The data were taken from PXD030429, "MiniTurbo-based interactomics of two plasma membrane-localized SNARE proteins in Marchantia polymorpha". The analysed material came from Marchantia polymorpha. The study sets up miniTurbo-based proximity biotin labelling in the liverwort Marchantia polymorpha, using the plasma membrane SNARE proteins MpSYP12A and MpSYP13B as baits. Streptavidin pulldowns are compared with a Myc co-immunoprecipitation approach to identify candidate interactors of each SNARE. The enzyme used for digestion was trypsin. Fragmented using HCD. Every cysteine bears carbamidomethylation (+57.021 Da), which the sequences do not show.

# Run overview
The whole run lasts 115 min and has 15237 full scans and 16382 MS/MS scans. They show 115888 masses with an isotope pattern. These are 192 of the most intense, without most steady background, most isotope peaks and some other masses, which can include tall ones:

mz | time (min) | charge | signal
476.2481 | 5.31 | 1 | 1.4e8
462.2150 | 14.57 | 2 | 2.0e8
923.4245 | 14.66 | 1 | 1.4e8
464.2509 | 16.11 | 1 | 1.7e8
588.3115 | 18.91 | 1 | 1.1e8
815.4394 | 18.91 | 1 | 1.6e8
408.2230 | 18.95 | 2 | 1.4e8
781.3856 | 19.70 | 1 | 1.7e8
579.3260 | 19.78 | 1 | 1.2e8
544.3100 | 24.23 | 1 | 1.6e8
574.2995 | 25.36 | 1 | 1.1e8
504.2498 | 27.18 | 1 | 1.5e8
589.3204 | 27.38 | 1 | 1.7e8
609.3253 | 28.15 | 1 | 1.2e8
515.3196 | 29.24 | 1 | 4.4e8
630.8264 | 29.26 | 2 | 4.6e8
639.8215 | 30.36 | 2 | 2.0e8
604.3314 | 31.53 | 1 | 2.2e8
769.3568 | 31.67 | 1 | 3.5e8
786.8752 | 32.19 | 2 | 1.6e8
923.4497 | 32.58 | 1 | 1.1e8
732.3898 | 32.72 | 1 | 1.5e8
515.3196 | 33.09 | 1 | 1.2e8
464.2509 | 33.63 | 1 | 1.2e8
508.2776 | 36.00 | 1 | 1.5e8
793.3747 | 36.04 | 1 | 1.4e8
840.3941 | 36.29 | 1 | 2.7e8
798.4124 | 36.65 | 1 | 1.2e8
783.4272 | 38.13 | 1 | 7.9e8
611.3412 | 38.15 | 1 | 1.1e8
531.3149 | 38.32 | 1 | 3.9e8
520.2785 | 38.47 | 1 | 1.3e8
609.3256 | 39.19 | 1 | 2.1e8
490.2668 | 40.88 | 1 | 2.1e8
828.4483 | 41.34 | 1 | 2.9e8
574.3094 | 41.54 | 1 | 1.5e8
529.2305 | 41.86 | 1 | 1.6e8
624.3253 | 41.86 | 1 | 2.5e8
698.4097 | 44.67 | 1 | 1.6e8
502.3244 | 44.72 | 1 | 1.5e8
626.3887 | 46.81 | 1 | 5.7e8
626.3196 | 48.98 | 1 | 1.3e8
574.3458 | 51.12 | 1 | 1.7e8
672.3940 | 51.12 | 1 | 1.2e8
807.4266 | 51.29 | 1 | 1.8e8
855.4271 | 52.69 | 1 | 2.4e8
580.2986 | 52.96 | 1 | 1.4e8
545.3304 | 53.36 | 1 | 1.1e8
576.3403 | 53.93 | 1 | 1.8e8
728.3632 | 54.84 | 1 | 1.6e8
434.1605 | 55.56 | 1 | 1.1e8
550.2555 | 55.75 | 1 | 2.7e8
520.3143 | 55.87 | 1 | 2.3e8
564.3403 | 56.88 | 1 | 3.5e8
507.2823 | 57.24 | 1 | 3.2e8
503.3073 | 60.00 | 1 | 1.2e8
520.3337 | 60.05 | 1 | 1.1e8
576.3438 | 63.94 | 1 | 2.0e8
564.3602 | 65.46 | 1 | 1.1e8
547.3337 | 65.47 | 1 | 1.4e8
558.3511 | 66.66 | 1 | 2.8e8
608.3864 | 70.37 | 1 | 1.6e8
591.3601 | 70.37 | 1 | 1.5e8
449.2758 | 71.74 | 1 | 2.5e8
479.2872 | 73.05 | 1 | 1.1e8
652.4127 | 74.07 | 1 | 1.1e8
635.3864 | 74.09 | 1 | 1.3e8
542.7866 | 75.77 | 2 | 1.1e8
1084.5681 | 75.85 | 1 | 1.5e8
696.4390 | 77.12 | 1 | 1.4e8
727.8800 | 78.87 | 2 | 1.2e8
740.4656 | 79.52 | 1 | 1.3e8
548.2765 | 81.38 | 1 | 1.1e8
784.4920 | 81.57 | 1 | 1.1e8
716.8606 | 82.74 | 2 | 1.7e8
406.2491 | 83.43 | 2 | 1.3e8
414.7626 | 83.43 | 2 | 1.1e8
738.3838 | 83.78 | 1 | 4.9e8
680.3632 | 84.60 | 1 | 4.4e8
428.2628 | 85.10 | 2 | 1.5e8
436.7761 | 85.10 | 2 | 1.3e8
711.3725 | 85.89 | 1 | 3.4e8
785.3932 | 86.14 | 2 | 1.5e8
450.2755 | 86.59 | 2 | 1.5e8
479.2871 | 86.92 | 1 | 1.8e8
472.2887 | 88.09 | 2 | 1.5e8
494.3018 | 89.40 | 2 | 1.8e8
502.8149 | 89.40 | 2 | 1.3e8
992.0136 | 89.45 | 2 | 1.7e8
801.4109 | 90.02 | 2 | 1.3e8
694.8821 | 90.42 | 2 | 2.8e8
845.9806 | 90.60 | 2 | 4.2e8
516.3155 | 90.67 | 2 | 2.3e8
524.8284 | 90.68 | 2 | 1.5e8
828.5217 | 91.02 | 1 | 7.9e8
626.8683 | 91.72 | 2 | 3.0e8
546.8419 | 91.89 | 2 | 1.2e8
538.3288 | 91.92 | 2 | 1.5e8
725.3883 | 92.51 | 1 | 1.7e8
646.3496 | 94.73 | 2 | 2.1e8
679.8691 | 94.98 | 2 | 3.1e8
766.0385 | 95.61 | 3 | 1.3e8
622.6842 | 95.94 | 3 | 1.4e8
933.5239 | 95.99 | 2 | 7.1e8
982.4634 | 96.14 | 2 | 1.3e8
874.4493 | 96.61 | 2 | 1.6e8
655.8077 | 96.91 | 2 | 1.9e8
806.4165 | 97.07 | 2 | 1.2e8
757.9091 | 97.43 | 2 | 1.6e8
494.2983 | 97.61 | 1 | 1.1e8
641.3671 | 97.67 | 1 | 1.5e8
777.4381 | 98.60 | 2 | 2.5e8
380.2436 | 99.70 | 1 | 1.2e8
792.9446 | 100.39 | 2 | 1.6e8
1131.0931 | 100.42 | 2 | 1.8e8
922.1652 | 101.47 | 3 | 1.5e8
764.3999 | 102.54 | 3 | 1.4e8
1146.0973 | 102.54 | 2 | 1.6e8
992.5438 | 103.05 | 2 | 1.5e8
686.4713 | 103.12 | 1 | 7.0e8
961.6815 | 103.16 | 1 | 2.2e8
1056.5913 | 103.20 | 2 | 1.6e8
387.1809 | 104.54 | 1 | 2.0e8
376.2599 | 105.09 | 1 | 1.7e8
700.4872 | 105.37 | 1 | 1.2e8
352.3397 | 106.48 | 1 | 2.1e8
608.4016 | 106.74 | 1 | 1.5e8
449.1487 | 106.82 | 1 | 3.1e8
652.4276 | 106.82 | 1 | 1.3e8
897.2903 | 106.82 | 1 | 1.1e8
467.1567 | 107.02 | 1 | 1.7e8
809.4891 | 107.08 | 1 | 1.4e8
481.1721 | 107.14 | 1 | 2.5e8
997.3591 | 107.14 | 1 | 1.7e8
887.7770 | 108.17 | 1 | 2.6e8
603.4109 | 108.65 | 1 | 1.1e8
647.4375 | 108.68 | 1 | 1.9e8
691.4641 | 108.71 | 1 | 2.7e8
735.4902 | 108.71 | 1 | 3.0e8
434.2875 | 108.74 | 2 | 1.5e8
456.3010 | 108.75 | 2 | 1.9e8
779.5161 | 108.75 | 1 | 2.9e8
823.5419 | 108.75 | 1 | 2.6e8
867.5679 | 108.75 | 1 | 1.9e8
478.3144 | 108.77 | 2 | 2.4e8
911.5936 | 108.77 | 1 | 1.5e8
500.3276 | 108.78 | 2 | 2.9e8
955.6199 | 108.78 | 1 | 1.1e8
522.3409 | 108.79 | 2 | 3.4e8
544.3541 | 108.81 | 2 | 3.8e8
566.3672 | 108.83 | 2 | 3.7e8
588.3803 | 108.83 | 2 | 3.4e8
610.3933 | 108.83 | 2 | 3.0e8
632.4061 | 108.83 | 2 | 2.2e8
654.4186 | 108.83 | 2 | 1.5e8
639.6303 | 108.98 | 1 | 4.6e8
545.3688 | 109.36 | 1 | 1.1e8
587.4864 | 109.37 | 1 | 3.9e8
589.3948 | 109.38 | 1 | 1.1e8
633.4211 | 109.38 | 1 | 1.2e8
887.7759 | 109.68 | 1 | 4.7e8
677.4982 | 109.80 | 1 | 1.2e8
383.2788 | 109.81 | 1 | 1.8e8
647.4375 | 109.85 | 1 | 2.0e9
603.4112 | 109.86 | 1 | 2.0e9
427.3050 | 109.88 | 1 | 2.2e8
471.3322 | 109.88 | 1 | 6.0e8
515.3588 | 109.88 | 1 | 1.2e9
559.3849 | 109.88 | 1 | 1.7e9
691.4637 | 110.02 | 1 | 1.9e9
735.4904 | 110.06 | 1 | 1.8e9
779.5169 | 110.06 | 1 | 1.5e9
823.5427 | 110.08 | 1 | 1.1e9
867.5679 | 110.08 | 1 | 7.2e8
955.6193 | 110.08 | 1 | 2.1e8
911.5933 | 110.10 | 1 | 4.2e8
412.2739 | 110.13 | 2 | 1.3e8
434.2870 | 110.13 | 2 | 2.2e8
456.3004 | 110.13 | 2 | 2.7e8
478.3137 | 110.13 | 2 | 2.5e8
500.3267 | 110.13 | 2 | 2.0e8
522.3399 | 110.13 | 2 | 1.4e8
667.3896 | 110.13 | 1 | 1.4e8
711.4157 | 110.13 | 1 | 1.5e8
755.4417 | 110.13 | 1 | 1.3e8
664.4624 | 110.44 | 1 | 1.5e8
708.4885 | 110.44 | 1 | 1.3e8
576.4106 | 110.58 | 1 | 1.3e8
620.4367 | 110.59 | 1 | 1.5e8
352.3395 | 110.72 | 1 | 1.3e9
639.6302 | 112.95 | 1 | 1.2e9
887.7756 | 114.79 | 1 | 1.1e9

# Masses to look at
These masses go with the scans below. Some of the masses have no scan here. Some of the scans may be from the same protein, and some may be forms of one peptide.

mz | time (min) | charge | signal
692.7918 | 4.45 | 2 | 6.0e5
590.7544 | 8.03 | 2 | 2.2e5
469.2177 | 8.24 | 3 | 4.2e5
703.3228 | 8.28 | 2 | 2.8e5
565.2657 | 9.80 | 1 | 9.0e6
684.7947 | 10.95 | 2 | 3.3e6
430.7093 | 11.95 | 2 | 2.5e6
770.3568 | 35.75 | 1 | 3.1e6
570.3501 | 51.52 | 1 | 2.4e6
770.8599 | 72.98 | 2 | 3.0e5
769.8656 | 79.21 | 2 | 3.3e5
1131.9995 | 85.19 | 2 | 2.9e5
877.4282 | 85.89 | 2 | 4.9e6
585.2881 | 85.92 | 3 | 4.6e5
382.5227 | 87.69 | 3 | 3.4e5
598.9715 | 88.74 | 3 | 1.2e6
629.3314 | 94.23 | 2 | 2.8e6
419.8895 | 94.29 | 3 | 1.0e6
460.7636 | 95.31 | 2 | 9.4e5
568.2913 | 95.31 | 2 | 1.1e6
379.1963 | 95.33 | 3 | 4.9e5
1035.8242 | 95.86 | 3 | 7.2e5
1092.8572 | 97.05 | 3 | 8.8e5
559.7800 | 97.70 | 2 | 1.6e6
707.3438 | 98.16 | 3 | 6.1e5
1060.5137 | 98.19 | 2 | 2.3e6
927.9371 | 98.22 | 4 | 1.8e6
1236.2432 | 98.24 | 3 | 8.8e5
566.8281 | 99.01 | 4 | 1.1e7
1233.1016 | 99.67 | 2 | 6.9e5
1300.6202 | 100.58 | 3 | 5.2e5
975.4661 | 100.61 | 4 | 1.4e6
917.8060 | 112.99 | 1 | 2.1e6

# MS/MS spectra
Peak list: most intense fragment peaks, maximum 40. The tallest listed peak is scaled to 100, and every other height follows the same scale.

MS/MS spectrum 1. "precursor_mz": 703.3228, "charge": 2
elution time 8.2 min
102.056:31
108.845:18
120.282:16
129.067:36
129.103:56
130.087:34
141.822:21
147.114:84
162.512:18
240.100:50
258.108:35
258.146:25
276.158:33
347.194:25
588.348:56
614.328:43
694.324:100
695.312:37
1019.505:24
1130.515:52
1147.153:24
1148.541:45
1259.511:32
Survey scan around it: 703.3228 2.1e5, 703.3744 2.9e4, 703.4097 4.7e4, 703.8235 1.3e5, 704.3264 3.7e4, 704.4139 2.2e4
Suggested sequence: EQEMQREQAEK
P(correct): 0.99
Peak assignments:
694.324	p-H2O^2
147.114	y1
129.103	y1-H2O
1130.515	y9-H2O
240.100	b2-H2O
1148.541	y9
258.108	b2
130.087	y1-NH3
276.158	y2
1259.511	b10
102.056	a1
258.146	y2-H2O
347.194	y3
1019.505	y8

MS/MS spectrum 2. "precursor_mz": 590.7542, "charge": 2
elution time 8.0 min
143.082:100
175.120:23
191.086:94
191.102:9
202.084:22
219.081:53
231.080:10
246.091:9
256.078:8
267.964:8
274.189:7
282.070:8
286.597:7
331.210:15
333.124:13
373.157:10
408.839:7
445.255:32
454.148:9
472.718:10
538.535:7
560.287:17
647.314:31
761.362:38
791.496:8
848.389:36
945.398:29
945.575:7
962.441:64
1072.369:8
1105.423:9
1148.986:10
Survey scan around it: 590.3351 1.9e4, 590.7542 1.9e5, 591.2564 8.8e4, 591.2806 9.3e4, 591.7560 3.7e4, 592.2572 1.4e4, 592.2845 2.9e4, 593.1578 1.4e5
Suggested sequence: SMNSNSDNGVR
P(correct): 0.99
Peak assignments:
191.086	a2
962.441	y9
219.081	b2
761.362	y7
848.389	y8
445.255	y4
647.314	y6
945.398	y9-NH3
175.120	y1
202.084	int NS
560.287	y5
331.210	y3
333.124	b3
472.718	y9-H2O^2
246.091	int MN
274.189	y2

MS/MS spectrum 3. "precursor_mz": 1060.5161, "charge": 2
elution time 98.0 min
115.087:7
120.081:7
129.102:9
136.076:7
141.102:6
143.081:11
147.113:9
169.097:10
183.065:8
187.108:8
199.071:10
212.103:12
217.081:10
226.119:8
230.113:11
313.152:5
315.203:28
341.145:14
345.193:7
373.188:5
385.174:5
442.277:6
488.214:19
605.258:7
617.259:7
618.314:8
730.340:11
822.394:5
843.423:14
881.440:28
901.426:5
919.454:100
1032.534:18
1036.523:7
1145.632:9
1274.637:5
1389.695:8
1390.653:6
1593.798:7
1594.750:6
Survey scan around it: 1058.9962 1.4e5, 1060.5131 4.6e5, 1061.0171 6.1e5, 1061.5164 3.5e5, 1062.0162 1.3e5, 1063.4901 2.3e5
Suggested sequence: AASEPAGFDELLPGFSSEPAK
P(correct): 0.99
Peak assignments:
919.454	y9
315.203	y3
881.440	y17^2
488.214	int PAGFD
1032.534	y10
341.145	b4-H2O
212.103	b3-H2O
230.113	b3
143.081	b2
169.097	int PA
199.071	int SE-H2O
217.081	int SE
129.102	y1-H2O
1145.632	y11
147.113	y1
618.314	y6
1389.695	y13
226.119	int PAG
1593.798	y15
605.258	int PGFSSE
617.259	int PAGFDE
120.081	Imm-F
115.087	a2
141.102	int PA-CO
901.426	y9-H2O
373.188	int PAGF
822.394	y8
385.174	int ASEP

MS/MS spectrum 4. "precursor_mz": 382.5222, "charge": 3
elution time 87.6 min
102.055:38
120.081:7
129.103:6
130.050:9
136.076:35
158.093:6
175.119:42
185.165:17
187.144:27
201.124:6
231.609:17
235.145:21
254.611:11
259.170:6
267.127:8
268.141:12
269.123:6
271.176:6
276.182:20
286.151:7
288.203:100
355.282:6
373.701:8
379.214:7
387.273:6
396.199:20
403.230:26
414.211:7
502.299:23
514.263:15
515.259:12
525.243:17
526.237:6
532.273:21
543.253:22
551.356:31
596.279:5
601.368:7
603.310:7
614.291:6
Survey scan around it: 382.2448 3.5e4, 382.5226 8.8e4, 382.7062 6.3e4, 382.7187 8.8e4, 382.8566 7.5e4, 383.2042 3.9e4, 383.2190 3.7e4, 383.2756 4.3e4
Suggested sequence: ERQEAEDIR
P(correct): 0.99
Peak assignments:
288.203	y2
175.119	y1
102.055	a1
403.230	y3
543.253	b4
532.273	y4
396.199	b3-H2O
525.243	b4-H2O
514.263	y4-H2O
268.141	b2-H2O
515.259	a4
414.211	b3
603.310	y5
286.151	b2
269.123	b2-NH3
614.291	b5
271.176	y2-NH3
158.093	y1-NH3
596.279	b5-H2O

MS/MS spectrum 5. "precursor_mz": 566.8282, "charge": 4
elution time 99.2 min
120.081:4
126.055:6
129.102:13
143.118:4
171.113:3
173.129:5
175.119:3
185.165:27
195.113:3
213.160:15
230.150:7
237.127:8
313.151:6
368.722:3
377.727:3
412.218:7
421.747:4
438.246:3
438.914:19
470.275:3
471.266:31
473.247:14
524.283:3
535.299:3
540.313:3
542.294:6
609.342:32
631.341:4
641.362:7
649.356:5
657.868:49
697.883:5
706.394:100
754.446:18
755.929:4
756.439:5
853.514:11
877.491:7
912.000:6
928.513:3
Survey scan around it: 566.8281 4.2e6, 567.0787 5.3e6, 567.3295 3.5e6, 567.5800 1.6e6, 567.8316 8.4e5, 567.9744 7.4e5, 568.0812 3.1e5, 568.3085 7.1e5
Suggested sequence: LVTKPSQVPPPSRPPPIPGSGR
P(correct): 0.90
Peak assignments:
706.394	y14^2
657.868	y13^2
609.342	y12^2
471.266	y14^3
185.165	a2
438.914	y13^3
754.446	b7
213.160	b2
473.247	y5
853.514	b8
237.127	y5^2
877.491	y9
230.150	int TK
412.218	int PSQV
313.151	int PSQ
912.000	y18^2
697.883	y14-NH3^2
649.356	y13-NH3^2
755.929	y15^2
195.113	int PP
377.727	b7^2
175.119	y1
535.299	int PPPSR
438.246	int PPSR
368.722	b7-H2O^2

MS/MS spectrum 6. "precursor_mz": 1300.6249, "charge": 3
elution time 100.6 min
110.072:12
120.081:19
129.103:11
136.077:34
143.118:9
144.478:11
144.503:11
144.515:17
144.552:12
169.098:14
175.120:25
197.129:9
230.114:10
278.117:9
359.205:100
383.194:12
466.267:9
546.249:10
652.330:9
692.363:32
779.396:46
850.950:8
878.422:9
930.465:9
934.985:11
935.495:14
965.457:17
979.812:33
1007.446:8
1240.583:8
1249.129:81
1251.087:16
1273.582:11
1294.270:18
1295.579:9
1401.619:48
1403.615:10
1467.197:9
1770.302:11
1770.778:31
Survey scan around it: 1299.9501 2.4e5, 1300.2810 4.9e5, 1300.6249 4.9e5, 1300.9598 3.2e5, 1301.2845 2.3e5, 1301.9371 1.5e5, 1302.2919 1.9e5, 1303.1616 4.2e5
Suggested sequence: RPTNNPRPSVPPEDYLSSLFNDPSPNSQSTEDPSR picked at isotope +2
P(correct): 0.60
Peak assignments:
359.205	y3
1249.129	b22^2
1401.619	y13
779.396	b14^2
136.077	Imm-Y
175.120	y1
120.081	Imm-F
1294.270	p-NH3^3
1770.302	b32^2
197.129	int VP
1240.583	b22-NH3^2

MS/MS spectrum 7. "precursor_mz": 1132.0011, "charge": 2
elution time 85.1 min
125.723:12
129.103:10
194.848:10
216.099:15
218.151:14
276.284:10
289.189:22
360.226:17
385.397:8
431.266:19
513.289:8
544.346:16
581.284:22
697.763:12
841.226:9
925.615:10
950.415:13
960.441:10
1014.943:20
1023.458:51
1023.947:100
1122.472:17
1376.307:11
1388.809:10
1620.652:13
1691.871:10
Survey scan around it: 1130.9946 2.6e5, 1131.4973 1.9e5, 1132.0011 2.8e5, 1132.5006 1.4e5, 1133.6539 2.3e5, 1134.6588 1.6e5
Suggested sequence: TNPGSNAGDDEKDGDEDLAAAAK picked at isotope +2
P(correct): 0.90
Peak assignments:
1023.458	y21^2
289.189	y3
1014.943	y21-NH3^2
431.266	y5
360.226	y4
544.346	y6
216.099	b2
218.151	y2
129.103	y1-H2O

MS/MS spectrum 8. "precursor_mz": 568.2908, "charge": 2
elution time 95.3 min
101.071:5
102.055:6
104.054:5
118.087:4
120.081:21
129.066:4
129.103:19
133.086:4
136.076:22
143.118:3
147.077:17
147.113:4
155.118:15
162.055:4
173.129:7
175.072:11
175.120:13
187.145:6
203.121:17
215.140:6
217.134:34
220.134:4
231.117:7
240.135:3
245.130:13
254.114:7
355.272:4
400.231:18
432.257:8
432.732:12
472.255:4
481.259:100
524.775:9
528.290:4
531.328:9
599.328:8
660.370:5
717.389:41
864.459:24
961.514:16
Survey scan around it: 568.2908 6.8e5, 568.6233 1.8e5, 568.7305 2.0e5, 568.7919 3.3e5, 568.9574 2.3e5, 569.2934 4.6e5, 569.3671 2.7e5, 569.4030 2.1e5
Suggested sequence: SSPFGEVKER
P(correct): 0.99
Peak assignments:
481.259	y8^2
717.389	y6
217.134	int PF-CO
864.459	y7
120.081	Imm-F
147.077	a2
961.514	y8
245.130	int PF
175.120	y1
432.732	y7^2
175.072	b2
531.328	y4
524.775	y9^2
432.257	y3
254.114	b3-H2O
102.055	Imm-E
660.370	y5
472.255	y8-H2O^2

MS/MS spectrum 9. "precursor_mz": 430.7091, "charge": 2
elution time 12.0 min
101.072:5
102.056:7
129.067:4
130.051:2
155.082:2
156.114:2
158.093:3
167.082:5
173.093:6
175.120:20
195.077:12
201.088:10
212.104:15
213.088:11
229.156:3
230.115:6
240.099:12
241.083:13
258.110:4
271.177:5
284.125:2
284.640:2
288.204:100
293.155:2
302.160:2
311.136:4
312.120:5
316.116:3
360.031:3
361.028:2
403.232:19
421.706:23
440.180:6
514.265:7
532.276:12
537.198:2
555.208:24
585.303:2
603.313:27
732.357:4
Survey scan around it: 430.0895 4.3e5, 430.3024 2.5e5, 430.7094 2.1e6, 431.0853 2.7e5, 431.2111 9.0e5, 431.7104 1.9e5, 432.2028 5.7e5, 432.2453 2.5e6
Compared with scan 4, this peptide measures about 285.14 Da lighter. Shared peaks include that scan's y1, y2, y3, y4 and y5. Moved by the same mass: that scan's b4 to 258.110 (b2 here).
Suggested sequence: QEAEDIR
P(correct): 0.99
Peak assignments:
288.204	y2
603.313	y5
555.208	b5-H2O
421.706	p-H2O^2
175.120	y1
403.232	y3
241.083	b2-NH3
240.099	b2-H2O
532.276	y4
201.088	int EA
102.056	Imm-E
514.265	y4-H2O
230.115	a2
440.180	b4-H2O
173.093	int EA-CO
312.120	b3-NH3
101.072	a1
271.177	y2-NH3
732.357	y6
311.136	b3-H2O
258.110	b2
158.093	y1-NH3
316.116	int AED
302.160	y5^2
585.303	y5-H2O
293.155	y5-H2O^2

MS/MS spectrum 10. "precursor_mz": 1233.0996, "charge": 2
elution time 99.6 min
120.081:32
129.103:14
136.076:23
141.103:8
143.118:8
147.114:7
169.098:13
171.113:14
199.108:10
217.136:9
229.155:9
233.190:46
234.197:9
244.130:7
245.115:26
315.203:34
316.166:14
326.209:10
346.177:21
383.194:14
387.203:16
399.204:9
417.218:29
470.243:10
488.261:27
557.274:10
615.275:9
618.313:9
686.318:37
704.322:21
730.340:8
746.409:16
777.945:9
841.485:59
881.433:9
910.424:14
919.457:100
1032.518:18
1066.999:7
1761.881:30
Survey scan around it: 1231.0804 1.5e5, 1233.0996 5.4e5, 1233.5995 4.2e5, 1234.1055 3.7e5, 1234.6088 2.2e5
Against scan 3, the neutral mass is about 345.17 Da heavier. Shared peaks include scan 3's y1, y3, y6, y9, y10 and y17^2.
Suggested sequence: TPFAASEPAGFDELLPGFSSEPAK
P(correct): 0.90
Peak assignments:
919.457	y9
686.318	b7-H2O
315.203	y3
120.081	Imm-F
1761.881	y17
417.218	b4
346.177	b3
704.322	b7
1032.518	y10
387.203	int PFAA
171.113	a2
316.166	int PFA
129.103	y1-H2O
169.098	int PA
470.243	b5-H2O
557.274	b6-H2O
199.108	b2
881.433	y17^2
399.204	b4-H2O
618.313	y6
141.103	int PA-CO
147.114	y1

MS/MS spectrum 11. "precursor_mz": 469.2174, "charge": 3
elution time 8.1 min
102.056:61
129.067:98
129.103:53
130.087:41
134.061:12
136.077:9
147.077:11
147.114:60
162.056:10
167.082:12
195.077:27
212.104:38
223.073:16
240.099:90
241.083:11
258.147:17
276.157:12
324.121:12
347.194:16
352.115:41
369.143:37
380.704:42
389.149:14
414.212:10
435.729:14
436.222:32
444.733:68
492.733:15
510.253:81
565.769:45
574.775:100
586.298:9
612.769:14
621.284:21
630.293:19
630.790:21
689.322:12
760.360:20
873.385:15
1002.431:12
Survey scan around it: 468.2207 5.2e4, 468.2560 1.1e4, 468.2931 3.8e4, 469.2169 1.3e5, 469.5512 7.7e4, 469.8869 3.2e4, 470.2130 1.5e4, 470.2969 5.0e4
Same neutral mass as scan 1, in a different charge state and at about the same time. Shared peaks include scan 1's y1, y2 and y3.
Suggested sequence: EQEMQREQAEK
P(correct): 0.99
Peak assignments:
574.775	y9^2
240.099	b2-H2O
510.253	y8^2
444.733	y7^2
102.056	a1
147.114	y1
129.103	y1-H2O
565.769	y9-H2O^2
380.704	y6^2
130.087	y1-NH3
369.143	b3-H2O
436.222	y7-NH3^2
630.790	y10-NH3^2 iso1
630.293	y10-NH3^2
258.147	y2-H2O
347.194	y3
389.149	int QEM
435.729	y7-H2O^2
276.157	y2
241.083	b2-NH3
414.212	int QRE

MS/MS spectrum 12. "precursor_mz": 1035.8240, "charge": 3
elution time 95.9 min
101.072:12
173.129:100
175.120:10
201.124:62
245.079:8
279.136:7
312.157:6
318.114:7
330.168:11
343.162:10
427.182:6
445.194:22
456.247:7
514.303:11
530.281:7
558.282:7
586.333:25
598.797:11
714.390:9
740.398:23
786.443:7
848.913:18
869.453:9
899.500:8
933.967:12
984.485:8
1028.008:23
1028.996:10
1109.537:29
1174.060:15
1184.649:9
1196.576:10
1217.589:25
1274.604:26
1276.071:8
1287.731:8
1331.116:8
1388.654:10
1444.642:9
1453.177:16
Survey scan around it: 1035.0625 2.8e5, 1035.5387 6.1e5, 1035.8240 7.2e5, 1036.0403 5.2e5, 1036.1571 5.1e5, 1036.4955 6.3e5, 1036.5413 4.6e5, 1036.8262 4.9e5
Suggested sequence: TVEDLNSEYSTGIREQSPTEEPEPLER
P(correct): 0.99
Peak assignments:
173.129	a2
201.124	b2
1109.537	y19^2
1274.604	y22^2
1217.589	y21^2
1028.008	y18^2
740.398	y6
445.194	b4
848.913	y14^2
1453.177	y25^2
1174.060	y20^2
101.072	Imm-Q
933.967	y16^2
514.303	y4
598.797	y10^2
330.168	b3
343.162	int DLN
175.120	y1
1196.576	y10
1388.654	y24^2
245.079	int ED
984.485	y17^2
558.282	b5
530.281	a5
427.182	b4-H2O
312.157	b3-H2O

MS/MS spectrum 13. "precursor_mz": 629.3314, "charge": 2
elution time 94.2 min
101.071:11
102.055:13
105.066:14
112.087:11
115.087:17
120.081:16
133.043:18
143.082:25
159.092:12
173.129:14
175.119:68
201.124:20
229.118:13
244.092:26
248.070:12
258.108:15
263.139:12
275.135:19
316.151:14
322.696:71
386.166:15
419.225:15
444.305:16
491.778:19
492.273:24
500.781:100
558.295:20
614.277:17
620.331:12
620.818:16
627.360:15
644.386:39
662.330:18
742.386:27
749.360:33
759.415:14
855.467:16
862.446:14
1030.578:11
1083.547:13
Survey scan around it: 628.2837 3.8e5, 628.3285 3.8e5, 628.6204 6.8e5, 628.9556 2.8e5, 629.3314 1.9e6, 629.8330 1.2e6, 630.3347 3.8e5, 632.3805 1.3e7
Suggested sequence: AADQLDAEIRR
P(correct): 0.99
Peak assignments:
500.781	y8^2
322.696	y5^2
175.119	y1
644.386	y5
742.386	y6-NH3
244.092	int DQ
143.082	b2
492.273	y8-NH3^2
201.124	int LD-CO
558.295	y9^2
491.778	y8-H2O^2
115.087	a2
614.277	b6
620.818	p-NH3^2
855.467	y7-NH3
444.305	y3
386.166	b4
258.108	b3
627.360	y5-NH3
759.415	y6
229.118	int LD
1083.547	b10
102.055	Imm-E
620.331	p-H2O^2
112.087	Imm-R-NH3
101.071	Imm-Q

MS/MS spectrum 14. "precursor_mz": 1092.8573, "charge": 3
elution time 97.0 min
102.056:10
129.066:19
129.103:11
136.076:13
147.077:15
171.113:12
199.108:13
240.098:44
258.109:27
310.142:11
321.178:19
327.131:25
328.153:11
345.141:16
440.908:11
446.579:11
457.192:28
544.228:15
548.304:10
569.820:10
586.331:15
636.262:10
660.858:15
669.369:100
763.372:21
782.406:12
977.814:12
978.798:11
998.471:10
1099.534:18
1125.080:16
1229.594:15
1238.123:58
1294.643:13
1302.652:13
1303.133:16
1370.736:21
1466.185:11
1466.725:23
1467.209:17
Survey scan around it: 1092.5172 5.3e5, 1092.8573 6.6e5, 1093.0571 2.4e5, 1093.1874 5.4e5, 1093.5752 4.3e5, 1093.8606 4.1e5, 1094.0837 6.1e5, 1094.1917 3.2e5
Suggested sequence: EQSPTEEPEPLERDLPTVETSEAYNISSK picked at isotope +1
P(correct): 0.90
Peak assignments:
1238.123	y22^2
240.098	b2-H2O
457.192	int PTEE
258.109	b2
327.131	b3-H2O
763.372	y14^2
321.178	y3
1099.534	y10
1125.080	y20^2
345.141	b3
1229.594	y22-NH3^2
1302.652	y23^2
136.076	Imm-Y
199.108	int PT
171.113	int PT-CO
782.406	y7
977.814	y26^3
310.142	int PTE-H2O
328.153	int PTE
129.103	y1-H2O
1466.185	y26^2
548.304	y5
998.471	y9
102.056	a1

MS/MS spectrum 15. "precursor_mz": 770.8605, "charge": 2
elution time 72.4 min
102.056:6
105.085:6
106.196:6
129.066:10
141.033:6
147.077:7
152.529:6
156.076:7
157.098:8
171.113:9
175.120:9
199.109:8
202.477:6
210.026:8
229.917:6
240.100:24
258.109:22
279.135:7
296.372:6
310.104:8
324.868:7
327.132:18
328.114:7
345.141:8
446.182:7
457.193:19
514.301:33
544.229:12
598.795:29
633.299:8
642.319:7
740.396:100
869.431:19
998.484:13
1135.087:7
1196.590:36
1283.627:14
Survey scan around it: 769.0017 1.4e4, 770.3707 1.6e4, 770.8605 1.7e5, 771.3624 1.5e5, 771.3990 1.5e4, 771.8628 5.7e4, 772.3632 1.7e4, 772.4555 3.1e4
Compared with scan 12, this peptide measures about 1564.74 Da lighter. The peaks in common include that scan's y1, y4, y6, y10 and y10^2.
Suggested sequence: EQSPTEEPEPLER
P(correct): 0.99
Peak assignments:
740.396	y6
1196.590	y10
514.301	y4
598.795	y10^2
240.100	b2-H2O
258.109	b2
457.193	int PTEE
869.431	y7
327.132	b3-H2O
1283.627	y11
998.484	y8
175.120	y1
171.113	int PT-CO
633.299	y11-H2O^2
199.109	int PT
345.141	b3
642.319	y11^2
328.114	b3-NH3
102.056	a1

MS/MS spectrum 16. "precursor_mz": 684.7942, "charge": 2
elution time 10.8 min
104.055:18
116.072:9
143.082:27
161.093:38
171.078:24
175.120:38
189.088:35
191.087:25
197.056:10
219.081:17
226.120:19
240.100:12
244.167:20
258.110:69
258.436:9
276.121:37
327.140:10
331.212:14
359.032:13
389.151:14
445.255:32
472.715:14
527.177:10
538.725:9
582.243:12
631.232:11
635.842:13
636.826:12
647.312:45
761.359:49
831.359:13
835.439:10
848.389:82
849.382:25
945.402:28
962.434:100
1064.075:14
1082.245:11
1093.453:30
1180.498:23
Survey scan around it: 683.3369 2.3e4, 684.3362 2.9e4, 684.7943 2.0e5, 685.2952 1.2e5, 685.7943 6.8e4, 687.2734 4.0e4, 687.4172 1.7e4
Against scan 2, the neutral mass is about 188.08 Da heavier. Shared peaks include scan 2's y1, y3, y4, y6, y7, y8 and y9.
Suggested sequence: TSSMNSNSDNGVR
P(correct): 0.99
Peak assignments:
962.434	y9
848.389	y8
258.110	b3-H2O
761.359	y7
647.312	y6
161.093	a2
175.120	y1
276.121	b3
189.088	b2
445.255	y4
945.402	y9-NH3
191.087	int SM-CO
171.078	b2-H2O
1180.498	y11
104.055	Imm-M
219.081	int SM
389.151	b4-H2O
331.212	y3
472.715	y9-H2O^2
831.359	y8-NH3
582.243	y11-NH3^2
538.725	y10-NH3^2

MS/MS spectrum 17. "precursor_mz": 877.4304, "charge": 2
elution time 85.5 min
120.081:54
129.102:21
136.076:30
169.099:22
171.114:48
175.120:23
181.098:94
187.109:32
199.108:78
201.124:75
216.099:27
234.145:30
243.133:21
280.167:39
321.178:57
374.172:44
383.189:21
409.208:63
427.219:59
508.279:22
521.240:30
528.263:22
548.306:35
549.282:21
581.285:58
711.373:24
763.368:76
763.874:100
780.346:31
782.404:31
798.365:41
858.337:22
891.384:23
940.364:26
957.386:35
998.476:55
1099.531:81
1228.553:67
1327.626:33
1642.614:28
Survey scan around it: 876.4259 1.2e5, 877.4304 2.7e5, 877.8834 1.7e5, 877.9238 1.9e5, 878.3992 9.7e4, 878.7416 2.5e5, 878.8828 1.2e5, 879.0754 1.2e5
Suggested sequence: DLPTVETSEAYNISSK
P(correct): 0.99
Peak assignments:
763.874	y14^2 iso1
181.098	int PT-H2O
1099.531	y10
199.108	int PT
763.368	y14^2
201.124	a2
1228.553	y11
409.208	b4-H2O
427.219	b4
321.178	y3
998.476	y9
171.114	int PT-CO
548.306	y5
1327.626	y12
782.404	y7
136.076	Imm-Y
234.145	y2
711.373	y6
508.279	b5-H2O
129.102	y1-H2O

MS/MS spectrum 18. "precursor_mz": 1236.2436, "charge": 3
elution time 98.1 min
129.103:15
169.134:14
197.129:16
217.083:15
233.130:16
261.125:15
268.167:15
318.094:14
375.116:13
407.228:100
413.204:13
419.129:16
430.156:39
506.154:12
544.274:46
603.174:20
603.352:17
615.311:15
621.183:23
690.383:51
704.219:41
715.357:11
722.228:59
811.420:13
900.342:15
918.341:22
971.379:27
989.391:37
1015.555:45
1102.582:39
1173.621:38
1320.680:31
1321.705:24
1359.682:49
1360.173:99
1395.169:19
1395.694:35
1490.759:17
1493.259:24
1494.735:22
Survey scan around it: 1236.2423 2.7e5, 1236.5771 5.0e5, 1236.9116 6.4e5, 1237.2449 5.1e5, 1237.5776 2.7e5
Suggested sequence: SDDGMDTPVAPGSSSKPADDSQAGLFASPLDSPVPYK
P(correct): 0.90
Peak assignments:
407.228	y3
1360.173	y27^2 iso1
722.228	b7
690.383	y6
1359.682	y27^2
544.274	int PGSSSK
1015.555	y9
704.219	b7-H2O
1102.582	y10
1173.621	y11
989.391	b10
1320.680	y12
971.379	b10-H2O
1493.259	y30^2
621.183	b6
918.341	b9
603.174	b6-H2O
1395.169	y28^2
603.352	y5
233.130	int PY-CO
197.129	int PV
900.342	b9-H2O
129.103	y1-H2O
261.125	int PY
268.167	int PVA
217.083	int DT
169.134	int PV-CO
318.094	b3
413.204	int DTPV
375.116	b4
506.154	b5

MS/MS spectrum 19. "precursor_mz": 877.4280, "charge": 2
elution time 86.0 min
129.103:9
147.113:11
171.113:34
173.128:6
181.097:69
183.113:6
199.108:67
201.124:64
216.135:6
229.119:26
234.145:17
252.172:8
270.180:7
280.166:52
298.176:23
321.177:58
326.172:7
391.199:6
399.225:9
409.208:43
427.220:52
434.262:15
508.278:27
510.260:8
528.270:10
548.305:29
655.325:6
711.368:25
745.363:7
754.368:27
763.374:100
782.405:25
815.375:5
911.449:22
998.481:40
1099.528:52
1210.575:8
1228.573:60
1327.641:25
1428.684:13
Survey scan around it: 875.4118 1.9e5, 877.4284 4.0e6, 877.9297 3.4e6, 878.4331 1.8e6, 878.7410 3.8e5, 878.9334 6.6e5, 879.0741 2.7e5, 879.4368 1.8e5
The same precursor as scan 17. The peaks in common include scan 17's y5, y6, y7, y9, y10, y11, y12 and y14^2.
Suggested sequence: DLPTVETSEAYNISSK
P(correct): 0.99
Peak assignments:
763.374	y14^2
181.097	int PT-H2O
199.108	int PT
201.124	a2
1228.573	y11
321.177	y3
1099.528	y10
427.220	b4
409.208	b4-H2O
998.481	y9
171.113	int PT-CO
548.305	y5
754.368	y14-H2O^2
508.278	b5-H2O
229.119	b2
1327.641	y12
782.405	y7
711.368	y6
298.176	a3
911.449	y8
234.145	y2
434.262	y4
1428.684	y13
147.113	y1
528.270	int PTVET
399.225	a4
129.103	y1-H2O
326.172	b3
216.135	y2-H2O
655.325	b6
391.199	int YNI

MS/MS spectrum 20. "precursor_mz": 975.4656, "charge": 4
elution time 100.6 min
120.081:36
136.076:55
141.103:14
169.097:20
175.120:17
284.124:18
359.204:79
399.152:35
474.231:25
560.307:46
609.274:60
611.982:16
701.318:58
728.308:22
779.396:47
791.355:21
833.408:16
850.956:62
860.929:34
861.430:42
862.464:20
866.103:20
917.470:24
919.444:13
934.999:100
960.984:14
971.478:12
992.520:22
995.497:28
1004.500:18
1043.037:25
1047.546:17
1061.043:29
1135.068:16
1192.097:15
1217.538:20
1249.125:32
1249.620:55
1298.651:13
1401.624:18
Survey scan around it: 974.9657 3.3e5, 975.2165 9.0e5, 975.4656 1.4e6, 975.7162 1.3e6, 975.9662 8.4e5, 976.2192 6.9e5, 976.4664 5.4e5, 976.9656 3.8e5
Suggested sequence: RPTNNPRPSVPPEDYLSSLFNDPSPNSQSTEDPSR picked at isotope +1
P(correct): 0.80
Other possibilities: RPTNNPRPSVPPEDYLSSLFN(deam)DPSPNSQSTEDPSR, probability 0.05
A deamidated peptide is hard to tell from a heavier isotope of the unmodified one.
Peak assignments under the best match:
359.204	y3
609.274	y11^2
701.318	y13^2
136.076	Imm-Y
779.396	b14^2
560.307	b10^2
861.430	b15^2 iso1
120.081	Imm-F
860.929	b15^2
1061.043	b19^2
995.497	b18-H2O^2
474.231	y4
917.470	b16^2
791.355	y7
1217.538	y11
1004.500	b18^2
1401.624	y13
175.120	y1
611.982	b16^3
960.984	b17^2

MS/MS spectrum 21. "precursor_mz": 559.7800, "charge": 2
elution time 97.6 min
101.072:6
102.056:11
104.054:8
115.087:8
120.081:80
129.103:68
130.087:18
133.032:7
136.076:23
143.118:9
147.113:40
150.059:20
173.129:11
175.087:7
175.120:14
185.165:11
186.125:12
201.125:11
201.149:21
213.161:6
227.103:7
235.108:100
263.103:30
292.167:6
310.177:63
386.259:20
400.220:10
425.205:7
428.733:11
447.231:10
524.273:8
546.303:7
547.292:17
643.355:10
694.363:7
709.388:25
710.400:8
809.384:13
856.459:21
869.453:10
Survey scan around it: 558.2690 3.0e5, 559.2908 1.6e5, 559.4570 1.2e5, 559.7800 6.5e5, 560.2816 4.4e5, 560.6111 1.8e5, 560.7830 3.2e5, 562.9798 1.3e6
Suggested sequence: DFFGKVDYK
P(correct): 0.99
Peak assignments:
235.108	a2
120.081	Imm-F
129.103	y1-H2O
310.177	y2
147.113	y1
263.103	b2
709.388	y6
136.076	Imm-Y
856.459	y7
130.087	y1-NH3
809.384	b7
186.125	int GK
428.733	y7^2
400.220	int GKVD
524.273	y4
425.205	y3
694.363	b6
292.167	y2-H2O

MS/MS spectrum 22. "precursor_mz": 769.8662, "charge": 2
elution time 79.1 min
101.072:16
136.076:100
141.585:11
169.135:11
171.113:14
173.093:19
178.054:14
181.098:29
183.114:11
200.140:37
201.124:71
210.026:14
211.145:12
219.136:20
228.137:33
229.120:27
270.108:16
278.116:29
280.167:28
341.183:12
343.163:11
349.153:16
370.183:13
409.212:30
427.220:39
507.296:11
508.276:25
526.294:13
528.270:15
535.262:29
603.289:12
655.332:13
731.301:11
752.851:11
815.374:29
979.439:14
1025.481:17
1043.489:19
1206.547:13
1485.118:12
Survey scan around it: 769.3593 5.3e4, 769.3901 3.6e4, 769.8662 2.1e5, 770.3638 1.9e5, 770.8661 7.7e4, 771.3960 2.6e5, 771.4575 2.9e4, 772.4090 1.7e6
Compared with scan 19, this peptide measures about 215.12 Da lighter. The peaks in common include that scan's b2, b4 and b6. Moved by the same mass: scan 19's y4 to 219.136 (y2 here).
Suggested sequence: DLPTVETSEAYNIS
P(correct): 0.99
Peak assignments:
136.076	Imm-Y
201.124	a2
427.220	b4
200.140	int NI-CO
228.137	int NI
409.212	b4-H2O
278.116	int YN
229.120	b2
508.276	b5-H2O
219.136	y2
1043.489	b10
1025.481	b10-H2O
349.153	int AYN
528.270	int PTVET
1206.547	b11
655.332	b6
526.294	b5
211.145	int LP

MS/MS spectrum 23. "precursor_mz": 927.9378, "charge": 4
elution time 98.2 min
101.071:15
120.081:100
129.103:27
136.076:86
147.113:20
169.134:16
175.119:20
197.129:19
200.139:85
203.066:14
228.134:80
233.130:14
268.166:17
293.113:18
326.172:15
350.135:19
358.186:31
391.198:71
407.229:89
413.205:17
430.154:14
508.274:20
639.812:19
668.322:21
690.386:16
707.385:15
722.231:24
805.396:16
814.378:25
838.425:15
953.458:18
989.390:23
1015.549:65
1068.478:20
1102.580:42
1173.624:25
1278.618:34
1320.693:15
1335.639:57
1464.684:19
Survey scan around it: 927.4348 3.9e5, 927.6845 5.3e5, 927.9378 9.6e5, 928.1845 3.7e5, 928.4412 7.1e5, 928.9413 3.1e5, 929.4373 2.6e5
Suggested sequence: SDDGMDTPVAPGSSSKPADDSQAGLFASPLDSPVPYK picked at isotope +2
P(correct): 0.90
Peak assignments:
120.081	Imm-F
407.229	y3
136.076	Imm-Y
1015.549	y9
1102.580	y10
129.103	y1-H2O
1173.624	y11
722.231	b7
989.390	b10
147.113	y1
508.274	y9^2
197.129	int PV
268.166	int PVA
413.205	int DTPV
690.386	y6
169.134	int PV-CO
1320.693	y12
101.071	Imm-Q
326.172	int PLD
203.066	b2

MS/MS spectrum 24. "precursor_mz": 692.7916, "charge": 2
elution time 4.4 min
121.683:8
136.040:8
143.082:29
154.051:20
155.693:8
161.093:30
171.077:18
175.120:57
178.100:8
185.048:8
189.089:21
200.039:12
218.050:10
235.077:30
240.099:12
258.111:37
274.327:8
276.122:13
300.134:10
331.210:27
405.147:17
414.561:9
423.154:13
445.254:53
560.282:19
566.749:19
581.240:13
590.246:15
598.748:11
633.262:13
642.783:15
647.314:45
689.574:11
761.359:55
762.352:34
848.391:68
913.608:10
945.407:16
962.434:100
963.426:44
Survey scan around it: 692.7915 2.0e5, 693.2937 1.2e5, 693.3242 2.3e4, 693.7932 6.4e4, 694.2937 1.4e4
Against scan 16, the neutral mass is about 15.99 Da heavier. Recurring here: scan 16's b3, y1, y3, y4, y6, y7, y8 and y9.
Suggested sequence: TSSM(ox)NSNSDNGVR
P(correct): 0.99
Peak assignments:
962.434	y9
848.391	y8
175.120	y1
761.359	y7
445.254	y4
647.314	y6
258.111	b3-H2O
161.093	a2
235.077	int SM(ox)
331.210	y3
189.089	b2
560.282	y5
171.077	b2-H2O
405.147	b4-H2O
945.407	y9-NH3
590.246	y11-NH3^2
276.122	b3
633.262	y12-H2O^2
423.154	b4

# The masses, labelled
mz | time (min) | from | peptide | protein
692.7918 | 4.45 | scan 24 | TSSM(ox)NSNSDNGVR | J domain-containing protein (A0A176WQV3)
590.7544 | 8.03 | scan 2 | SMNSNSDNGVR | J domain-containing protein (A0A176WQV3)
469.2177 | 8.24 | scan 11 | EQEMQREQAEK | J domain-containing protein (A0A176WQV3)
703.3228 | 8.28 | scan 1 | EQEMQREQAEK | J domain-containing protein (A0A176WQV3)
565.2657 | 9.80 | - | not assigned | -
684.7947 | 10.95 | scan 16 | TSSMNSNSDNGVR | J domain-containing protein (A0A176WQV3)
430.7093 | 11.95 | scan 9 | QEAEDIR | J domain-containing protein (A0A176WQV3)
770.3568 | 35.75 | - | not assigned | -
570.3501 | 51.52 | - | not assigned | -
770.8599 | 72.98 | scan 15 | EQSPTEEPEPLER | J domain-containing protein (A0A176WQV3)
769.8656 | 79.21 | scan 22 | DLPTVETSEAYNIS | J domain-containing protein (A0A176WQV3)
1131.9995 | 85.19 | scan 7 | TNPGSNAGDDEKDGDEDLAAAAK picked at isotope +2 | J domain-containing protein (A0A176WQV3)
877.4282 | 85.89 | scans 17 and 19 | DLPTVETSEAYNISSK | J domain-containing protein (A0A176WQV3)
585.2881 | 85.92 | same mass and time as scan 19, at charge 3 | DLPTVETSEAYNISSK | J domain-containing protein (A0A176WQV3)
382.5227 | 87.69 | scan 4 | ERQEAEDIR | J domain-containing protein (A0A176WQV3)
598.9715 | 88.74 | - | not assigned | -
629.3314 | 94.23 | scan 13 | AADQLDAEIRR | J domain-containing protein (A0A176WQV3)
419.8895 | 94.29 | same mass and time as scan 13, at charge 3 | AADQLDAEIRR | J domain-containing protein (A0A176WQV3)
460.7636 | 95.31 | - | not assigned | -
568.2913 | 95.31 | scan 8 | SSPFGEVKER | J domain-containing protein (A0A176WQV3)
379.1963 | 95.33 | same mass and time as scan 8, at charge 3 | SSPFGEVKER | J domain-containing protein (A0A176WQV3)
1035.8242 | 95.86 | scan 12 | TVEDLNSEYSTGIREQSPTEEPEPLER | J domain-containing protein (A0A176WQV3)
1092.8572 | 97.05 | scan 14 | EQSPTEEPEPLERDLPTVETSEAYNISSK picked at isotope +1 | J domain-containing protein (A0A176WQV3)
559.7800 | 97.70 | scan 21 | DFFGKVDYK | J domain-containing protein (A0A176WQV3)
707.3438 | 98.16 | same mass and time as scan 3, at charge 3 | AASEPAGFDELLPGFSSEPAK | J domain-containing protein (A0A176WQV3)
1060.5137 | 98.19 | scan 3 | AASEPAGFDELLPGFSSEPAK | J domain-containing protein (A0A176WQV3)
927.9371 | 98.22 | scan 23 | SDDGMDTPVAPGSSSKPADDSQAGLFASPLDSPVPYK picked at isotope +2 | J domain-containing protein (A0A176WQV3)
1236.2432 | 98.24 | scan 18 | SDDGMDTPVAPGSSSKPADDSQAGLFASPLDSPVPYK | J domain-containing protein (A0A176WQV3)
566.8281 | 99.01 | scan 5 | LVTKPSQVPPPSRPPPIPGSGR | J domain-containing protein (A0A176WQV3)
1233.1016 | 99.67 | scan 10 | TPFAASEPAGFDELLPGFSSEPAK | J domain-containing protein (A0A176WQV3)
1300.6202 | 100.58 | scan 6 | RPTNNPRPSVPPEDYLSSLFNDPSPNSQSTEDPSR picked at isotope +2 (uncertain) | J domain-containing protein (A0A176WQV3), if the peptide is right
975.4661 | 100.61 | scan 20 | RPTNNPRPSVPPEDYLSSLFNDPSPNSQSTEDPSR picked at isotope +1 (uncertain) | J domain-containing protein (A0A176WQV3)
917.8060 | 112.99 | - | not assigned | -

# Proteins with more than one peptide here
- Scans 1, 2, 3, 4, 5, 7, 8, 9, 10, 11, 12, 13, 14, 15, 16, 17, 18, 19, 20, 21, 22, 23 and 24: 19 peptides of J domain-containing protein (AXG93_2189s1230, A0A176WQV3). These scans cover residues 190-213, 317-359, 368-404, 409-418, 427-448, 503-534, 539-547, 764-811, 837-847 and 850-860 of its 949 residues. Scan 6 may belong here too.